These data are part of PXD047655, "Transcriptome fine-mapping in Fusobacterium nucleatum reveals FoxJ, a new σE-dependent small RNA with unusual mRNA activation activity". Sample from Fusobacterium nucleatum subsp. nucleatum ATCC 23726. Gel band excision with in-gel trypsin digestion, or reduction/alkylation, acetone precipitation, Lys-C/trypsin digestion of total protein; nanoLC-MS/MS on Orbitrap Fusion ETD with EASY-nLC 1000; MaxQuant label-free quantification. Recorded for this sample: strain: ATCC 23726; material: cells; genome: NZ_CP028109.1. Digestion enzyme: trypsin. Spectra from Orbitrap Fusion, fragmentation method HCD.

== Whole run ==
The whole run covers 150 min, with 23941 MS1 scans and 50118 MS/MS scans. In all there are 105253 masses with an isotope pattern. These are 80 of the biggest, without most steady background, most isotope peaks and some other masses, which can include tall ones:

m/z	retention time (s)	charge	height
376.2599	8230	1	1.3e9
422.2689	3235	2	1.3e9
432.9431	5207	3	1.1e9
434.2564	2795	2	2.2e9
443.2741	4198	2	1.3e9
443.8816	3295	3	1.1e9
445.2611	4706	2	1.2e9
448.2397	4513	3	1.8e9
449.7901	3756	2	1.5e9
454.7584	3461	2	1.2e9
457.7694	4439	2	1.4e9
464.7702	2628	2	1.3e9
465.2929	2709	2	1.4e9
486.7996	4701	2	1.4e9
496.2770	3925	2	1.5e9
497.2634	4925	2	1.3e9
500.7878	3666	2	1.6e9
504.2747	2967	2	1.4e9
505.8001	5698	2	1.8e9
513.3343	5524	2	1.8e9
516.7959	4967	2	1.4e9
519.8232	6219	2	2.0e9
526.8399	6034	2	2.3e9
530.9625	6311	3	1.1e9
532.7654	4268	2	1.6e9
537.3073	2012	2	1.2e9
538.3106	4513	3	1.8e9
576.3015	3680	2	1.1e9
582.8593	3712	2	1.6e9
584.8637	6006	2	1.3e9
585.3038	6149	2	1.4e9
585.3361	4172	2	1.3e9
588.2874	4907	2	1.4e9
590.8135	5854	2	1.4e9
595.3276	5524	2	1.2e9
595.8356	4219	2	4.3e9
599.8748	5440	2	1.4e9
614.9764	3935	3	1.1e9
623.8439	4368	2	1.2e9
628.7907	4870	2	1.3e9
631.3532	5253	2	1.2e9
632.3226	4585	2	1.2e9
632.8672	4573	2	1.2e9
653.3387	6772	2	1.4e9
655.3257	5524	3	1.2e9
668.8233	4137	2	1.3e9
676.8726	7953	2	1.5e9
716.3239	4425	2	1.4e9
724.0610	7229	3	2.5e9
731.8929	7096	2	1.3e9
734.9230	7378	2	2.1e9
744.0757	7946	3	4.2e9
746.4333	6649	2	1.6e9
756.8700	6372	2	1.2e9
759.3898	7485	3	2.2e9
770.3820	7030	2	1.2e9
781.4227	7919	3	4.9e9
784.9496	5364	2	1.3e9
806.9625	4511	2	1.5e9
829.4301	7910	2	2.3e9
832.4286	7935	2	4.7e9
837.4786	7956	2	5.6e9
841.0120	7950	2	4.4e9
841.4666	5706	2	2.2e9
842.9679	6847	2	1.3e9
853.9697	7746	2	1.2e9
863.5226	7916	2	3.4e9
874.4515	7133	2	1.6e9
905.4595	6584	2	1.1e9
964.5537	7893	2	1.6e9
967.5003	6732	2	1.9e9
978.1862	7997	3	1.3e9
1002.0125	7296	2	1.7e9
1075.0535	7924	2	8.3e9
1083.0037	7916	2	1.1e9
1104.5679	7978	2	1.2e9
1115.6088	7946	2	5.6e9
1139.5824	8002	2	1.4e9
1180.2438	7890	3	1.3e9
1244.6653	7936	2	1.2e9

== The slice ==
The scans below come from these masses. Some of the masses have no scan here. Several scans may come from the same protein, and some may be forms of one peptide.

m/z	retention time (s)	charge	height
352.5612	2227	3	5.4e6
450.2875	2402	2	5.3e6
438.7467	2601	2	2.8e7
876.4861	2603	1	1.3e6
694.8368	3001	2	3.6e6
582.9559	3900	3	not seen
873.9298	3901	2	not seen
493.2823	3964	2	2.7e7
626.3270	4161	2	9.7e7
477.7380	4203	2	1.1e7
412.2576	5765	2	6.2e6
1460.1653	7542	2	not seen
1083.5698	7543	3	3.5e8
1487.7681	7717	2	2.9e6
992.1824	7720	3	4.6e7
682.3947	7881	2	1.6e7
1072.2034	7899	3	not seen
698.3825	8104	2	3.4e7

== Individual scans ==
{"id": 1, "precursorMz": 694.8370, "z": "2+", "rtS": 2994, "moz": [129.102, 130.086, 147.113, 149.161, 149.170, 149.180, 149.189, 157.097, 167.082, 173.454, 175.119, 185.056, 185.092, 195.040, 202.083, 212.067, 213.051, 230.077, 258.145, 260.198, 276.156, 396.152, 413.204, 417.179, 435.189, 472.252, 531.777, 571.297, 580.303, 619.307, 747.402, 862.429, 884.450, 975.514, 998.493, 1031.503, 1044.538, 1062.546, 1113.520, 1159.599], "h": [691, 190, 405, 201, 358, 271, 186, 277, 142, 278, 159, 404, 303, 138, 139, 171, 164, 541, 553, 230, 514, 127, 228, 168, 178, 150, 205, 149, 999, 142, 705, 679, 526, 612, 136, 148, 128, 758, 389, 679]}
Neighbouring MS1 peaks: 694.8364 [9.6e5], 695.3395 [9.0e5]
Peptide call: DNPSLDSRLDEK [very high]
From: Riboflavin biosynthesis protein RibD (ribD, D5RAX3)
Annotation:
* 147.113 = y1
* 276.156 = y2
* 747.402 = y6
* 862.429 = y7
* 975.514 = y8
* 1062.546 = y9
* 531.777 = y9^2+
* 1159.599 = y10
* 580.303 = y10^2+
* 230.077 = b2
* 998.493 = b9
* 1113.520 = b10
* 129.102 = y1-H2O
* 130.086 = y1-NH3
* 258.145 = y2-H2O
* 1044.538 = y9-H2O
* 571.297 = y10-H2O^2+
* 212.067 = b2-H2O
* 213.051 = b2-NH3
* 396.152 = b4-H2O
* 202.083 = a2
* 157.097 = internal PS-CO
* 167.082 = internal PS-H2O
* 185.092 = internal PS
* 413.204 = internal PSLD
* 472.252 = internal LDSR

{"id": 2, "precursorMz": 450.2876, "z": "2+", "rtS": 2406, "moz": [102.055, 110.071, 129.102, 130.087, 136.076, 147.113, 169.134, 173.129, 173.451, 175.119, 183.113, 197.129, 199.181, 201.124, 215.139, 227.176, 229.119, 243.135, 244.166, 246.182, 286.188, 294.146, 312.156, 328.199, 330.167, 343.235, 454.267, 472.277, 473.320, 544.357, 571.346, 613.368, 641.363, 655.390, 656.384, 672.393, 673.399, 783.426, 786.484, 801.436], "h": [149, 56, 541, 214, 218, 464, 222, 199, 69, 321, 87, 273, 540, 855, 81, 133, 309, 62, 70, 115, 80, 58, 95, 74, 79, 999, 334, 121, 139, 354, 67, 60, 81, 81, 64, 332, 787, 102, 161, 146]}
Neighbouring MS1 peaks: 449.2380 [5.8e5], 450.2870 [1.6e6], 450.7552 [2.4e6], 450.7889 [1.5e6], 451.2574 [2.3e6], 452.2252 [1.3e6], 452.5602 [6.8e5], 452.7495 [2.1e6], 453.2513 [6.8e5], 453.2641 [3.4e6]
Peptide call: IIEAGIKR [very high]
From: Riboflavin biosynthesis protein RibD (ribD, D5RAX3)
Annotation:
* 175.119 = y1
* 473.320 = y4
* 544.357 = y5
* 673.399 = y6
* 786.484 = y7
* 227.176 = b2
* 286.188 = y2-NH3
* 655.390 = y6-H2O
* 328.199 = y6-H2O^2+
* 199.181 = a2
* 102.055 = immonium E
Probable second peptide in the scan: VETVEPVK [z=2] - y1 147.113, b2 229.119, y2 246.182, b3 330.167, y3 343.235, y4 472.277, y5 571.346, y6 672.393, y7 801.436

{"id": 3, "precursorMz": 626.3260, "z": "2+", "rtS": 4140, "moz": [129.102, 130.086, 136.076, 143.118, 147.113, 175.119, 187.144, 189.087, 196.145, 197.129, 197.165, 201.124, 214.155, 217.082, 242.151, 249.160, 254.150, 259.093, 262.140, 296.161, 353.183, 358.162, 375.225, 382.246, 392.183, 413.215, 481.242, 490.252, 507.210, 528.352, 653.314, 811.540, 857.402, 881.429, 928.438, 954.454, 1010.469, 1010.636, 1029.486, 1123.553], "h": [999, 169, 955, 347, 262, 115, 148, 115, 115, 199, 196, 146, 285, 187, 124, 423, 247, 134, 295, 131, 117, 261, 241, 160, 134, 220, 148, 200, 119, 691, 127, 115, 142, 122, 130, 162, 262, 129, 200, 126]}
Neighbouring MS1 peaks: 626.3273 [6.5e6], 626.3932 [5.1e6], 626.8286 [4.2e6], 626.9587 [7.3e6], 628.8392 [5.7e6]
Peptide call: KIEDLYDLDK [very high]
From: Tetratricopeptide repeat protein (HMPREF0397_0477, D5RB92)
Annotation:
* 147.113 = y1
* 262.140 = y2
* 375.225 = y3
* 490.252 = y4
* 653.314 = y5
* 881.429 = y7
* 1010.469 = y8
* 1123.553 = y9
* 129.102 = y1-H2O
* 130.086 = y1-NH3
* 358.162 = internal IED
* 392.183 = internal DLY
* 507.210 = internal DLYD
* 136.076 = immonium Y

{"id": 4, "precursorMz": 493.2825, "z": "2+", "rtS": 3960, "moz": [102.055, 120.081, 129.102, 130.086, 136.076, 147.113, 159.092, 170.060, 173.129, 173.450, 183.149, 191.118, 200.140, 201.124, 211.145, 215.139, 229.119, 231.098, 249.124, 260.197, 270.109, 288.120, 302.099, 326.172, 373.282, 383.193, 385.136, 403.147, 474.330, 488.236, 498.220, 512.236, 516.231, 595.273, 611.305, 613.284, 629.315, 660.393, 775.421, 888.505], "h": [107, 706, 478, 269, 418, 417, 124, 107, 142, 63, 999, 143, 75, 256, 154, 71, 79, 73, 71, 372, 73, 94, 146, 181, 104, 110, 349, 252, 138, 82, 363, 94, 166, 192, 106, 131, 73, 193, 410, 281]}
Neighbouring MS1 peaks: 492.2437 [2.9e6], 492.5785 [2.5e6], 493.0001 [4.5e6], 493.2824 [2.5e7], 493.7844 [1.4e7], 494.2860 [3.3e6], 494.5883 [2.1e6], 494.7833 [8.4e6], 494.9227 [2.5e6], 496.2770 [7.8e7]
Peptide call: PLDGETILK [high]
Annotation:
* 147.113 = y1
* 260.197 = y2
* 373.282 = y3
* 474.330 = y4
* 660.393 = y6
* 775.421 = y7
* 888.505 = y8
* 211.145 = b2
* 326.172 = b3
* 383.193 = b4
* 512.236 = b5
* 613.284 = b6
* 129.102 = y1-H2O
* 130.086 = y1-NH3
* 595.273 = b6-H2O
* 183.149 = a2
* 201.124 = internal LD-CO
* 215.139 = internal TI
* 229.119 = internal LD
* 231.098 = internal ET
* 270.109 = internal GET-H2O
* 288.120 = internal GET
* 302.099 = internal DGE
* 403.147 = internal DGET
* 102.055 = immonium E

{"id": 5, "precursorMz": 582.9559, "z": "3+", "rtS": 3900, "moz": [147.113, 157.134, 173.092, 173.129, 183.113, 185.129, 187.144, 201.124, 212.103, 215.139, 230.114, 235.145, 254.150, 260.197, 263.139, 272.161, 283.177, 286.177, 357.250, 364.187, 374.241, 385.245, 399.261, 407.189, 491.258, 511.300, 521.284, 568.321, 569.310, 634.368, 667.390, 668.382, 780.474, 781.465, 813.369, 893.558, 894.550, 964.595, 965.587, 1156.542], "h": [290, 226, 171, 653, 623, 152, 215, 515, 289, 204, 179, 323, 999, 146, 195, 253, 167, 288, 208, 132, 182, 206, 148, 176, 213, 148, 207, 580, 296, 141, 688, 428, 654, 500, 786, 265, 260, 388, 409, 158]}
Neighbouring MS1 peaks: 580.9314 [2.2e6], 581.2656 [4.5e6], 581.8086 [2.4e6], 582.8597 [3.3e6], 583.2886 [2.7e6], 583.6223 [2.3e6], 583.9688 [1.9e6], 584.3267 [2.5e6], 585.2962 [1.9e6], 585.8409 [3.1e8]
Peptide call: GATVYVTLEPC[Carbamidomethyl]SHQGK [high]
From: Riboflavin biosynthesis protein RibD (ribD, D5RAX3)
Annotation:
* 147.113 = y1
* 813.369 = y7
* 407.189 = y7^2+
* 1156.542 = y10
* 230.114 = b3
* 212.103 = b3-H2O
Probable second peptide in the scan: VTALLVGHNIK [z=2] - b2 201.124, y2 260.197, b3 272.161, y3 374.241, b4 385.245, y4 511.300, y5 568.321, y6 667.390, y7 780.474, y8 893.558, y9 964.595

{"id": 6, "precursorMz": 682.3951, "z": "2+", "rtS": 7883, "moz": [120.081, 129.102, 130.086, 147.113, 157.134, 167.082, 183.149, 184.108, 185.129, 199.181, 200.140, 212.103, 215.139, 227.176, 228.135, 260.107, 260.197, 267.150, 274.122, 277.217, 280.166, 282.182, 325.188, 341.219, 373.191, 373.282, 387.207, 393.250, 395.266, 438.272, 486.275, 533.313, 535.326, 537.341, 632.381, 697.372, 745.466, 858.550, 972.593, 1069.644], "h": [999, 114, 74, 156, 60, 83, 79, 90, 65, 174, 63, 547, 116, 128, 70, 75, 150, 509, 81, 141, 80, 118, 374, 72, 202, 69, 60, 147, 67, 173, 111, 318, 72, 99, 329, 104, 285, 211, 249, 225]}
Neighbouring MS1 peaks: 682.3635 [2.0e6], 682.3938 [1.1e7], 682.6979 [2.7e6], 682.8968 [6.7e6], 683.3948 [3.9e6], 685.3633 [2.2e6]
Peptide call: FFPNLLVC[Carbamidomethyl]IIK [very high]
From: Trk system potassium uptake protein TrkA (trkA, D5RB08)
Annotation:
* 147.113 = y1
* 260.197 = y2
* 373.282 = y3
* 533.313 = y4
* 632.381 = y5
* 745.466 = y6
* 858.550 = y7
* 972.593 = y8
* 1069.644 = y9
* 535.326 = y9^2+
* 129.102 = y1-H2O
* 130.086 = y1-NH3
* 267.150 = a2
* 184.108 = internal PN-CO
* 199.181 = internal LL-CO
* 200.140 = internal NL-CO
* 212.103 = internal PN
* 227.176 = internal LL
* 228.135 = internal NL
* 260.107 = internal VC[Carbamidomethyl]
* 274.122 = internal C[Carbamidomethyl]I
* 325.188 = internal PNL
* 341.219 = internal NLL
* 373.191 = internal LVC[Carbamidomethyl]
* 387.207 = internal C[Carbamidomethyl]II
* 438.272 = internal PNLL
* 486.275 = internal LLVC[Carbamidomethyl]
* 537.341 = internal PNLLV
* 697.372 = internal PNLLVC[Carbamidomethyl]
* 120.081 = immonium F

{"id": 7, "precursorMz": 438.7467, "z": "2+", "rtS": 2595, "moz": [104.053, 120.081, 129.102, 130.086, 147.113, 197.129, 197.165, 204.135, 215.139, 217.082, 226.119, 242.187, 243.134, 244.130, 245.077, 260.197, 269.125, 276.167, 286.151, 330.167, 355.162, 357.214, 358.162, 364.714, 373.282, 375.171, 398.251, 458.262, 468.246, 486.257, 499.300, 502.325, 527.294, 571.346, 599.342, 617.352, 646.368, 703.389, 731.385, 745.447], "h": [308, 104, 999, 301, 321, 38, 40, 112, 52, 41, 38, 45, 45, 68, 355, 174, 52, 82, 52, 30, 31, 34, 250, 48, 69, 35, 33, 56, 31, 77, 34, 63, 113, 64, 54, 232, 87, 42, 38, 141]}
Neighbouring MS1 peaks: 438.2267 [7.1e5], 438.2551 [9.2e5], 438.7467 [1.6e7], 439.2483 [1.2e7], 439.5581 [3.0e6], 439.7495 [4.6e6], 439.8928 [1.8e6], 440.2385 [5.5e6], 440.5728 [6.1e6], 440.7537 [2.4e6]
Peptide call: MKDELLK [very high]
From: Tetratricopeptide repeat protein (HMPREF0397_0477, D5RB92)
Annotation:
* 147.113 = y1
* 260.197 = y2
* 373.282 = y3
* 502.325 = y4
* 617.352 = y5
* 745.447 = y6
* 375.171 = b3
* 129.102 = y1-H2O
* 130.086 = y1-NH3
* 242.187 = y2-H2O
* 599.342 = y5-H2O
* 364.714 = y6-NH3^2+
* 358.162 = internal DEL
* 486.257 = internal KDEL
* 104.053 = immonium M

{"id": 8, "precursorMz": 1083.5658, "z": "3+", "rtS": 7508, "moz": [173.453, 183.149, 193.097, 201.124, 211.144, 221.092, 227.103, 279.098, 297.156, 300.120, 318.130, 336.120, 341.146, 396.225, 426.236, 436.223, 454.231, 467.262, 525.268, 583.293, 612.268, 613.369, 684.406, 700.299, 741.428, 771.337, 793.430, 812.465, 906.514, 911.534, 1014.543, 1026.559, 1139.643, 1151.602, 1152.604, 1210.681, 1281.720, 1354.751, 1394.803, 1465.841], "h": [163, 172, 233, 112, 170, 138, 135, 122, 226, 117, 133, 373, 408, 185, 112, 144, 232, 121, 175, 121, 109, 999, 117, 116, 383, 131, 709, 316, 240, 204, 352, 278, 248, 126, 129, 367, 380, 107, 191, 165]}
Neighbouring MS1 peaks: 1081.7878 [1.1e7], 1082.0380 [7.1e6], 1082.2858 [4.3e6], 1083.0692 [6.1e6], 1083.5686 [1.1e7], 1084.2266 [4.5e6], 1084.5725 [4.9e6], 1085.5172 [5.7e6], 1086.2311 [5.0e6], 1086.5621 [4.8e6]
Peptide call: FRIPISQEVLGNPAPIYSQSFDIEDVWK [low]
From: a variant or close relative of Glycosyltransferase family 39 protein (PSR69_06860, A0AAX3M9G7), if the peptide is right
Annotation:
* 1354.751 = b12
Probable second peptide in the scan: DMPENLALAALDVAGAPAQVAK [z=2] - y6 613.369, y7 684.406, b6 700.299, y8 741.428, b7 771.337, y9 812.465, y10 911.534, y11 1026.559, y12 1139.643, y13 1210.681, y14 1281.720, y15 1394.803, y16 1465.841

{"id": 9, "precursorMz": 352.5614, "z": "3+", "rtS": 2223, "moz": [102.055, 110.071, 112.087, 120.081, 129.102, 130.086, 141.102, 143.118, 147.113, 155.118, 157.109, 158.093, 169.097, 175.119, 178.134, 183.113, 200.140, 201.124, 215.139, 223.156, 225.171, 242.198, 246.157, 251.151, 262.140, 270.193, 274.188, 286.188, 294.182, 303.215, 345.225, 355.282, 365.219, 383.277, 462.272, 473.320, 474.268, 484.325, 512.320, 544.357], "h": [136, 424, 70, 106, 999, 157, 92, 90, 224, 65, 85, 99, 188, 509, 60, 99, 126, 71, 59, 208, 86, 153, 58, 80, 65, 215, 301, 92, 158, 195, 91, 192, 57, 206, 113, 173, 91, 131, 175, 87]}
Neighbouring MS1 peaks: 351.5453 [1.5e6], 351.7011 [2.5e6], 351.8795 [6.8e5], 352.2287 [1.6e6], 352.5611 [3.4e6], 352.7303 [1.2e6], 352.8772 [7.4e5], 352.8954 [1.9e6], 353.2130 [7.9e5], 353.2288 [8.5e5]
Relative to scan 2, this peptide measures about 156.10 Da heavier. Shared peaks include scan 2's y1, y4 and y5. Shifted by that mass: scan 2's b2 to 383.277 (b3 here).
Peptide call: RIIEAGIKR [very high]
From: Riboflavin biosynthesis protein RibD (ribD, D5RAX3)
Annotation:
* 175.119 = y1
* 303.215 = y2
* 473.320 = y4
* 544.357 = y5
* 270.193 = b2
* 383.277 = b3
* 512.320 = b4
* 157.109 = y1-H2O
* 158.093 = y1-NH3
* 286.188 = y2-NH3
* 200.140 = y3-NH3^2+
* 242.198 = a2
* 355.282 = a3
* 484.325 = a4
* 102.055 = immonium E
* 112.087 = immonium R-NH3

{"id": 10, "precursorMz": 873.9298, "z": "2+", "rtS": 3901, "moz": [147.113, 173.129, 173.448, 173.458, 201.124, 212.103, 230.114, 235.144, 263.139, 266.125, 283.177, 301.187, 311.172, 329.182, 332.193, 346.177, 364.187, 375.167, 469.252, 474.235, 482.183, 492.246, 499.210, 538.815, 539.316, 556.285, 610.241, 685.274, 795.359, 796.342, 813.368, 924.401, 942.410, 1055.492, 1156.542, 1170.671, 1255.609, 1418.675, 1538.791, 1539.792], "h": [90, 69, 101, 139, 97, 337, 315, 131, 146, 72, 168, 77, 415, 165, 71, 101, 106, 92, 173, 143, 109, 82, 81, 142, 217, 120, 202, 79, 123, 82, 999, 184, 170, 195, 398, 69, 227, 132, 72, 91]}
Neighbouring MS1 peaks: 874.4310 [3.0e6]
The same neutral mass as scan 5, in a different charge state and at about the same time. The peaks in common include scan 5's b3, y1, y7 and y10.
Peptide call: GATVYVTLEPC[Carbamidomethyl]SHQGK [very high]
From: Riboflavin biosynthesis protein RibD (ribD, D5RAX3)
Annotation:
* 147.113 = y1
* 332.193 = y3
* 469.252 = y4
* 556.285 = y5
* 813.368 = y7
* 942.410 = y8
* 1055.492 = y9
* 1156.542 = y10
* 1255.609 = y11
* 1418.675 = y12
* 230.114 = b3
* 329.182 = b4
* 492.246 = b5
* 795.359 = y7-H2O
* 796.342 = y7-NH3
* 924.401 = y8-H2O
* 212.103 = b3-H2O
* 311.172 = b4-H2O
* 474.235 = b5-H2O
* 301.187 = a4
* 173.129 = internal TV-CO
* 201.124 = internal TV
* 235.144 = internal VY-CO
* 263.139 = internal VY
* 266.125 = internal HQ
* 346.177 = internal TVY-H2O
* 364.187 = internal TVY
* 482.183 = internal PC[Carbamidomethyl]SH
* 610.241 = internal PC[Carbamidomethyl]SHQ

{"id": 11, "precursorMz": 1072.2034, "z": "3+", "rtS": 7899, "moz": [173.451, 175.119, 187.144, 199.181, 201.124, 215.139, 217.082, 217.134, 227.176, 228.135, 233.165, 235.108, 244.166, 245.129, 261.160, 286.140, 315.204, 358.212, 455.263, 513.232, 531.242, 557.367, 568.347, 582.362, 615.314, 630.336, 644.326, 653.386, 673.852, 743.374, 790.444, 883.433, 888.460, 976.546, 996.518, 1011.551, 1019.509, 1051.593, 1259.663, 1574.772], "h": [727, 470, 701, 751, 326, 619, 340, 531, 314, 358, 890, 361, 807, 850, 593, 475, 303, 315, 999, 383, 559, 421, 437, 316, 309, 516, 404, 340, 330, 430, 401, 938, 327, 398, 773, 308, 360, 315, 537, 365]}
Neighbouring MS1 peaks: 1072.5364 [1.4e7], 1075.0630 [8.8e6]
Peptide call: IIGDSSAIPFIN[Deamidated]GFNFDSMEDVFKLPNPK selected as M+1 [very low]; IIGDSSAIPFINGFNFDSMEDVFKLPNPK selected as M+2 [very low]; IIGDSSAIPFINGFN[Deamidated]FDSMEDVFKLPNPK selected as M+1 [very low]
The extra dalton could be deamidation or an isotope peak.
From: Riboflavin biosynthesis protein RibD (ribD, D5RAX3), if the peptide is right
Annotation, taking the likeliest candidate:
* 244.166 = y2
* 358.212 = y3
* 455.263 = y4
* 228.135 = y4^2+
* 568.347 = y5
* 227.176 = b2
* 644.326 = b7
* 199.181 = a2
* 286.140 = internal IGD

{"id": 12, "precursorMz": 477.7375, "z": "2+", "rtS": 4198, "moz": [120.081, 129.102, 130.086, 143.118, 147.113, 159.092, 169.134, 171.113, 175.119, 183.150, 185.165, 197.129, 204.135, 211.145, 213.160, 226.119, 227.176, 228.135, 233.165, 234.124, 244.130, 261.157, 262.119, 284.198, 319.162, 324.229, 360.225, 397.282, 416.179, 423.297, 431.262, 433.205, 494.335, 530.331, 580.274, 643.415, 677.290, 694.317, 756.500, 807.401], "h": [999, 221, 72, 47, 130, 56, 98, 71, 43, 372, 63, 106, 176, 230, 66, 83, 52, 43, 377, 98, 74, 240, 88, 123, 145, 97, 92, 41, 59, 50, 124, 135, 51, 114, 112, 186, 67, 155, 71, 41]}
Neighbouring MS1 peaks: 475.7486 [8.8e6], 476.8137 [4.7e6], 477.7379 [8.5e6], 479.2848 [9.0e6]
Peptide call: FLNFNDGK [very high]
From: Riboflavin biosynthesis protein RibD (ribD, D5RAX3)
Annotation:
* 147.113 = y1
* 204.135 = y2
* 319.162 = y3
* 433.205 = y4
* 580.274 = y5
* 694.317 = y6
* 807.401 = y7
* 261.157 = b2
* 129.102 = y1-H2O
* 130.086 = y1-NH3
* 416.179 = y4-NH3
* 677.290 = y6-NH3
* 233.165 = a2
* 228.135 = internal LN
* 234.124 = internal NF-CO
* 262.119 = internal NF
* 120.081 = immonium F
Probable second peptide in the scan: VPIIVAVNK [z=2] - b2 197.129, y3 360.225, b4 423.297, y4 431.262, y5 530.331, y6 643.415, y7 756.500

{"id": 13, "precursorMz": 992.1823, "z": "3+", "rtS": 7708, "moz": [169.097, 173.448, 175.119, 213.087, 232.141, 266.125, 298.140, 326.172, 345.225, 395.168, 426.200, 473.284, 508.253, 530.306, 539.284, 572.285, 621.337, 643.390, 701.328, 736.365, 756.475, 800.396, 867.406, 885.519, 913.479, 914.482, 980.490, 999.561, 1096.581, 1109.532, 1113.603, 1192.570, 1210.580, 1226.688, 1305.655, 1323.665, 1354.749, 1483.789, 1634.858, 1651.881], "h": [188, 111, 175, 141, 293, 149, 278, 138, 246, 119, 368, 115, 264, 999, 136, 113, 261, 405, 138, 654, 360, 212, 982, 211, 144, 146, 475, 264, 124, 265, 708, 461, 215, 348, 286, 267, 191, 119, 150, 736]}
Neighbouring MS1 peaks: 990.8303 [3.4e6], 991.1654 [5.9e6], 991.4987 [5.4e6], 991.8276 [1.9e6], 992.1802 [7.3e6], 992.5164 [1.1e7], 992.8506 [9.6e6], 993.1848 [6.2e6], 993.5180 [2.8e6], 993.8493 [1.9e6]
Peptide call: HQEIIDMIETLPAEQLNNELIGQLGR [very high]
From: Tetratricopeptide repeat protein (HMPREF0397_0477, D5RB92)
Annotation:
* 175.119 = y1
* 232.141 = y2
* 345.225 = y3
* 473.284 = y4
* 530.306 = y5
* 643.390 = y6
* 756.475 = y7
* 885.519 = y8
* 999.561 = y9
* 1113.603 = y10
* 1226.688 = y11
* 1354.749 = y12
* 1483.789 = y13
* 1651.881 = y15
* 266.125 = b2
* 395.168 = b3
* 508.253 = b4
* 621.337 = b5
* 736.365 = b6
* 867.406 = b7
* 980.490 = b8
* 1109.532 = b9
* 1210.580 = b10
* 1323.665 = b11
* 1096.581 = y10-NH3
* 1634.858 = y15-NH3
* 1192.570 = b10-H2O
* 1305.655 = b11-H2O
* 169.097 = internal PA
* 298.140 = internal PAE
* 426.200 = internal PAEQ
* 539.284 = internal PAEQL
Probable second peptide in the scan: VLQNPTKDDLDFDLNESLIVEFYSR [z=3] - y4 572.285, y5 701.328, y6 800.396, y7 913.479

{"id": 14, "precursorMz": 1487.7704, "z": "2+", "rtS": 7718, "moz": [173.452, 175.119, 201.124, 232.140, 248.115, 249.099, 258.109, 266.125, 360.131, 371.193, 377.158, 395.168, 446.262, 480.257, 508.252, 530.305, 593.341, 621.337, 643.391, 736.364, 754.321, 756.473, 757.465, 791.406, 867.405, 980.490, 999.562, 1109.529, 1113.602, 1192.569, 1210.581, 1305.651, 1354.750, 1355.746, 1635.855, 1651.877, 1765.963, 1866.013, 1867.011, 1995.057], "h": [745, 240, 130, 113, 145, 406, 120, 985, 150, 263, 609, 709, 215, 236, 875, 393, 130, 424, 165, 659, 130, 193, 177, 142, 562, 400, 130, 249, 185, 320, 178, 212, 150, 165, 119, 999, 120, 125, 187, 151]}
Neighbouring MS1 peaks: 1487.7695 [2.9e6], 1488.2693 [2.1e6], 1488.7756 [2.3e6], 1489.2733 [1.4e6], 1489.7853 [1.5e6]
Same neutral mass as scan 13, in a different charge state and at about the same time. Recurring here: scan 13's y2, y5, y6, y7, y9, y10, y12 and y15.
Peptide call: HQEIIDMIETLPAEQLNNELIGQLGR [very high]
From: Tetratricopeptide repeat protein (HMPREF0397_0477, D5RB92)
Annotation:
* 175.119 = y1
* 232.140 = y2
* 530.305 = y5
* 643.391 = y6
* 756.473 = y7
* 999.562 = y9
* 1113.602 = y10
* 1354.750 = y12
* 1651.877 = y15
* 1866.013 = y17
* 1995.057 = y18
* 266.125 = b2
* 395.168 = b3
* 508.252 = b4
* 621.337 = b5
* 736.364 = b6
* 867.405 = b7
* 980.490 = b8
* 1109.529 = b9
* 1210.581 = b10
* 248.115 = b2-H2O
* 249.099 = b2-NH3
* 377.158 = b3-H2O
* 1192.569 = b10-H2O
* 1305.651 = b11-H2O
* 480.257 = a4
* 593.341 = a5
* 258.109 = internal QE
* 371.193 = internal QEI
* 1355.746 = y12 iso1
* 1867.011 = y17 iso1

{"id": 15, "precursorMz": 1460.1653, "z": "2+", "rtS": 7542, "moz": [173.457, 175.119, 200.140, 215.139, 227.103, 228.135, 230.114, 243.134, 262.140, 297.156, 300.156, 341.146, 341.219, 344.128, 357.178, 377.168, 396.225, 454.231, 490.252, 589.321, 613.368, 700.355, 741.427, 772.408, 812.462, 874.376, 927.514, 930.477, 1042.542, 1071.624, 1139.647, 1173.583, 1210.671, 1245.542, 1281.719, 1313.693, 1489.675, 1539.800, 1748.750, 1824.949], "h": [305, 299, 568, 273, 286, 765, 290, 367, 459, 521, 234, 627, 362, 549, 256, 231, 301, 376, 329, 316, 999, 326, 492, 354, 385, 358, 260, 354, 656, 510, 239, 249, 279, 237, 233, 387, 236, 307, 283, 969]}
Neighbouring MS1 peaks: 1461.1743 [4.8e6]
Peptide call: unassigned
Several fragments fit a peptide of similar m/z: MENLRDDIEEMIEEPMDIQVIDDK [z=2] - y2 262.140, y3 377.168, y4 490.252, y5 589.321, b7 874.376, y10 1173.583, b10 1245.542, b12 1489.675

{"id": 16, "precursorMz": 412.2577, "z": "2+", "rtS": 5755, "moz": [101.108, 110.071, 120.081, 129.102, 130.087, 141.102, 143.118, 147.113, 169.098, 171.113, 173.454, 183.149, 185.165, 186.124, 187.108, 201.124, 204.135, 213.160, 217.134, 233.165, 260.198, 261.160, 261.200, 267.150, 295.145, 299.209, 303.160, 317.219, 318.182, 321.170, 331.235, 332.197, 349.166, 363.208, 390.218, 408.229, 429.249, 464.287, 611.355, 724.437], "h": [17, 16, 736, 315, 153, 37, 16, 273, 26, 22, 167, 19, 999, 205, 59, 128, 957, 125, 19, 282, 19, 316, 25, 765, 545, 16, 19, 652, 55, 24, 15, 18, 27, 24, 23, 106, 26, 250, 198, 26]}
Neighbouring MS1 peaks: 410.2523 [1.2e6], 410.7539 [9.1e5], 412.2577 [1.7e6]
Peptide call: VIFFLGK [very high]
From: Glycosyltransferase family 39 protein (PSR69_06860, A0AAX3M9G7)
Annotation:
* 147.113 = y1
* 204.135 = y2
* 317.219 = y3
* 464.287 = y4
* 611.355 = y5
* 724.437 = y6
* 213.160 = b2
* 129.102 = y1-H2O
* 130.087 = y1-NH3
* 186.124 = y2-H2O
* 187.108 = y2-NH3
* 299.209 = y3-H2O
* 185.165 = a2
* 143.118 = internal LG-CO
* 171.113 = internal LG
* 233.165 = internal IF-CO
* 261.160 = internal IF
* 267.150 = internal FF-CO
* 295.145 = internal FF
* 318.182 = internal FLG
* 408.229 = internal IFF
* 101.108 = immonium K
* 120.081 = immonium F

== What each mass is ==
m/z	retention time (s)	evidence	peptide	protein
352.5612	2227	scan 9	RIIEAGIKR	ribD
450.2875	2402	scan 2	IIEAGIKR	ribD
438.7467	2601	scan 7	MKDELLK	Tetratricopeptide repeat protein (D5RB92)
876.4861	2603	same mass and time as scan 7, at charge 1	MKDELLK	Tetratricopeptide repeat protein (D5RB92)
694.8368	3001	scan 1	DNPSLDSRLDEK	ribD
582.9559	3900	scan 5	GATVYVTLEPC[Carbamidomethyl]SHQGK	ribD
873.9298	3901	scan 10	GATVYVTLEPC[Carbamidomethyl]SHQGK	ribD
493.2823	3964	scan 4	PLDGETILK	-
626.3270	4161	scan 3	KIEDLYDLDK	Tetratricopeptide repeat protein (D5RB92)
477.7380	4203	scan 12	FLNFNDGK	ribD
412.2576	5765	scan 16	VIFFLGK	Glycosyltransferase family 39 protein (A0AAX3M9G7)
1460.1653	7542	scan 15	unknown	-
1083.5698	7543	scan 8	FRIPISQEVLGNPAPIYSQSFDIEDVWK (uncertain)	a variant or close relative of Glycosyltransferase family 39 protein (A0AAX3M9G7), if the peptide is right
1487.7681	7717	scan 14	HQEIIDMIETLPAEQLNNELIGQLGR	Tetratricopeptide repeat protein (D5RB92)
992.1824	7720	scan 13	HQEIIDMIETLPAEQLNNELIGQLGR	Tetratricopeptide repeat protein (D5RB92)
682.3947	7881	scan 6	FFPNLLVC[Carbamidomethyl]IIK	trkA
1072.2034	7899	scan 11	IIGDSSAIPFIN[Deamidated]GFNFDSMEDVFKLPNPK selected as M+1 (only a guess)	ribD, if the peptide is right
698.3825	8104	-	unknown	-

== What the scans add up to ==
- Scans 1, 2, 5, 9, 10 and 12: 5 peptides of Riboflavin biosynthesis protein RibD (ribD, D5RAX3). These scans cover residues 68-83, 90-98, 203-214 and 240-247 of its 369 residues. Scan 11 may belong here too.
- Scans 3, 7, 13 and 14: 3 peptides of Tetratricopeptide repeat protein (HMPREF0397_0477, D5RB92). These scans cover residues 1-43 of its 813 residues.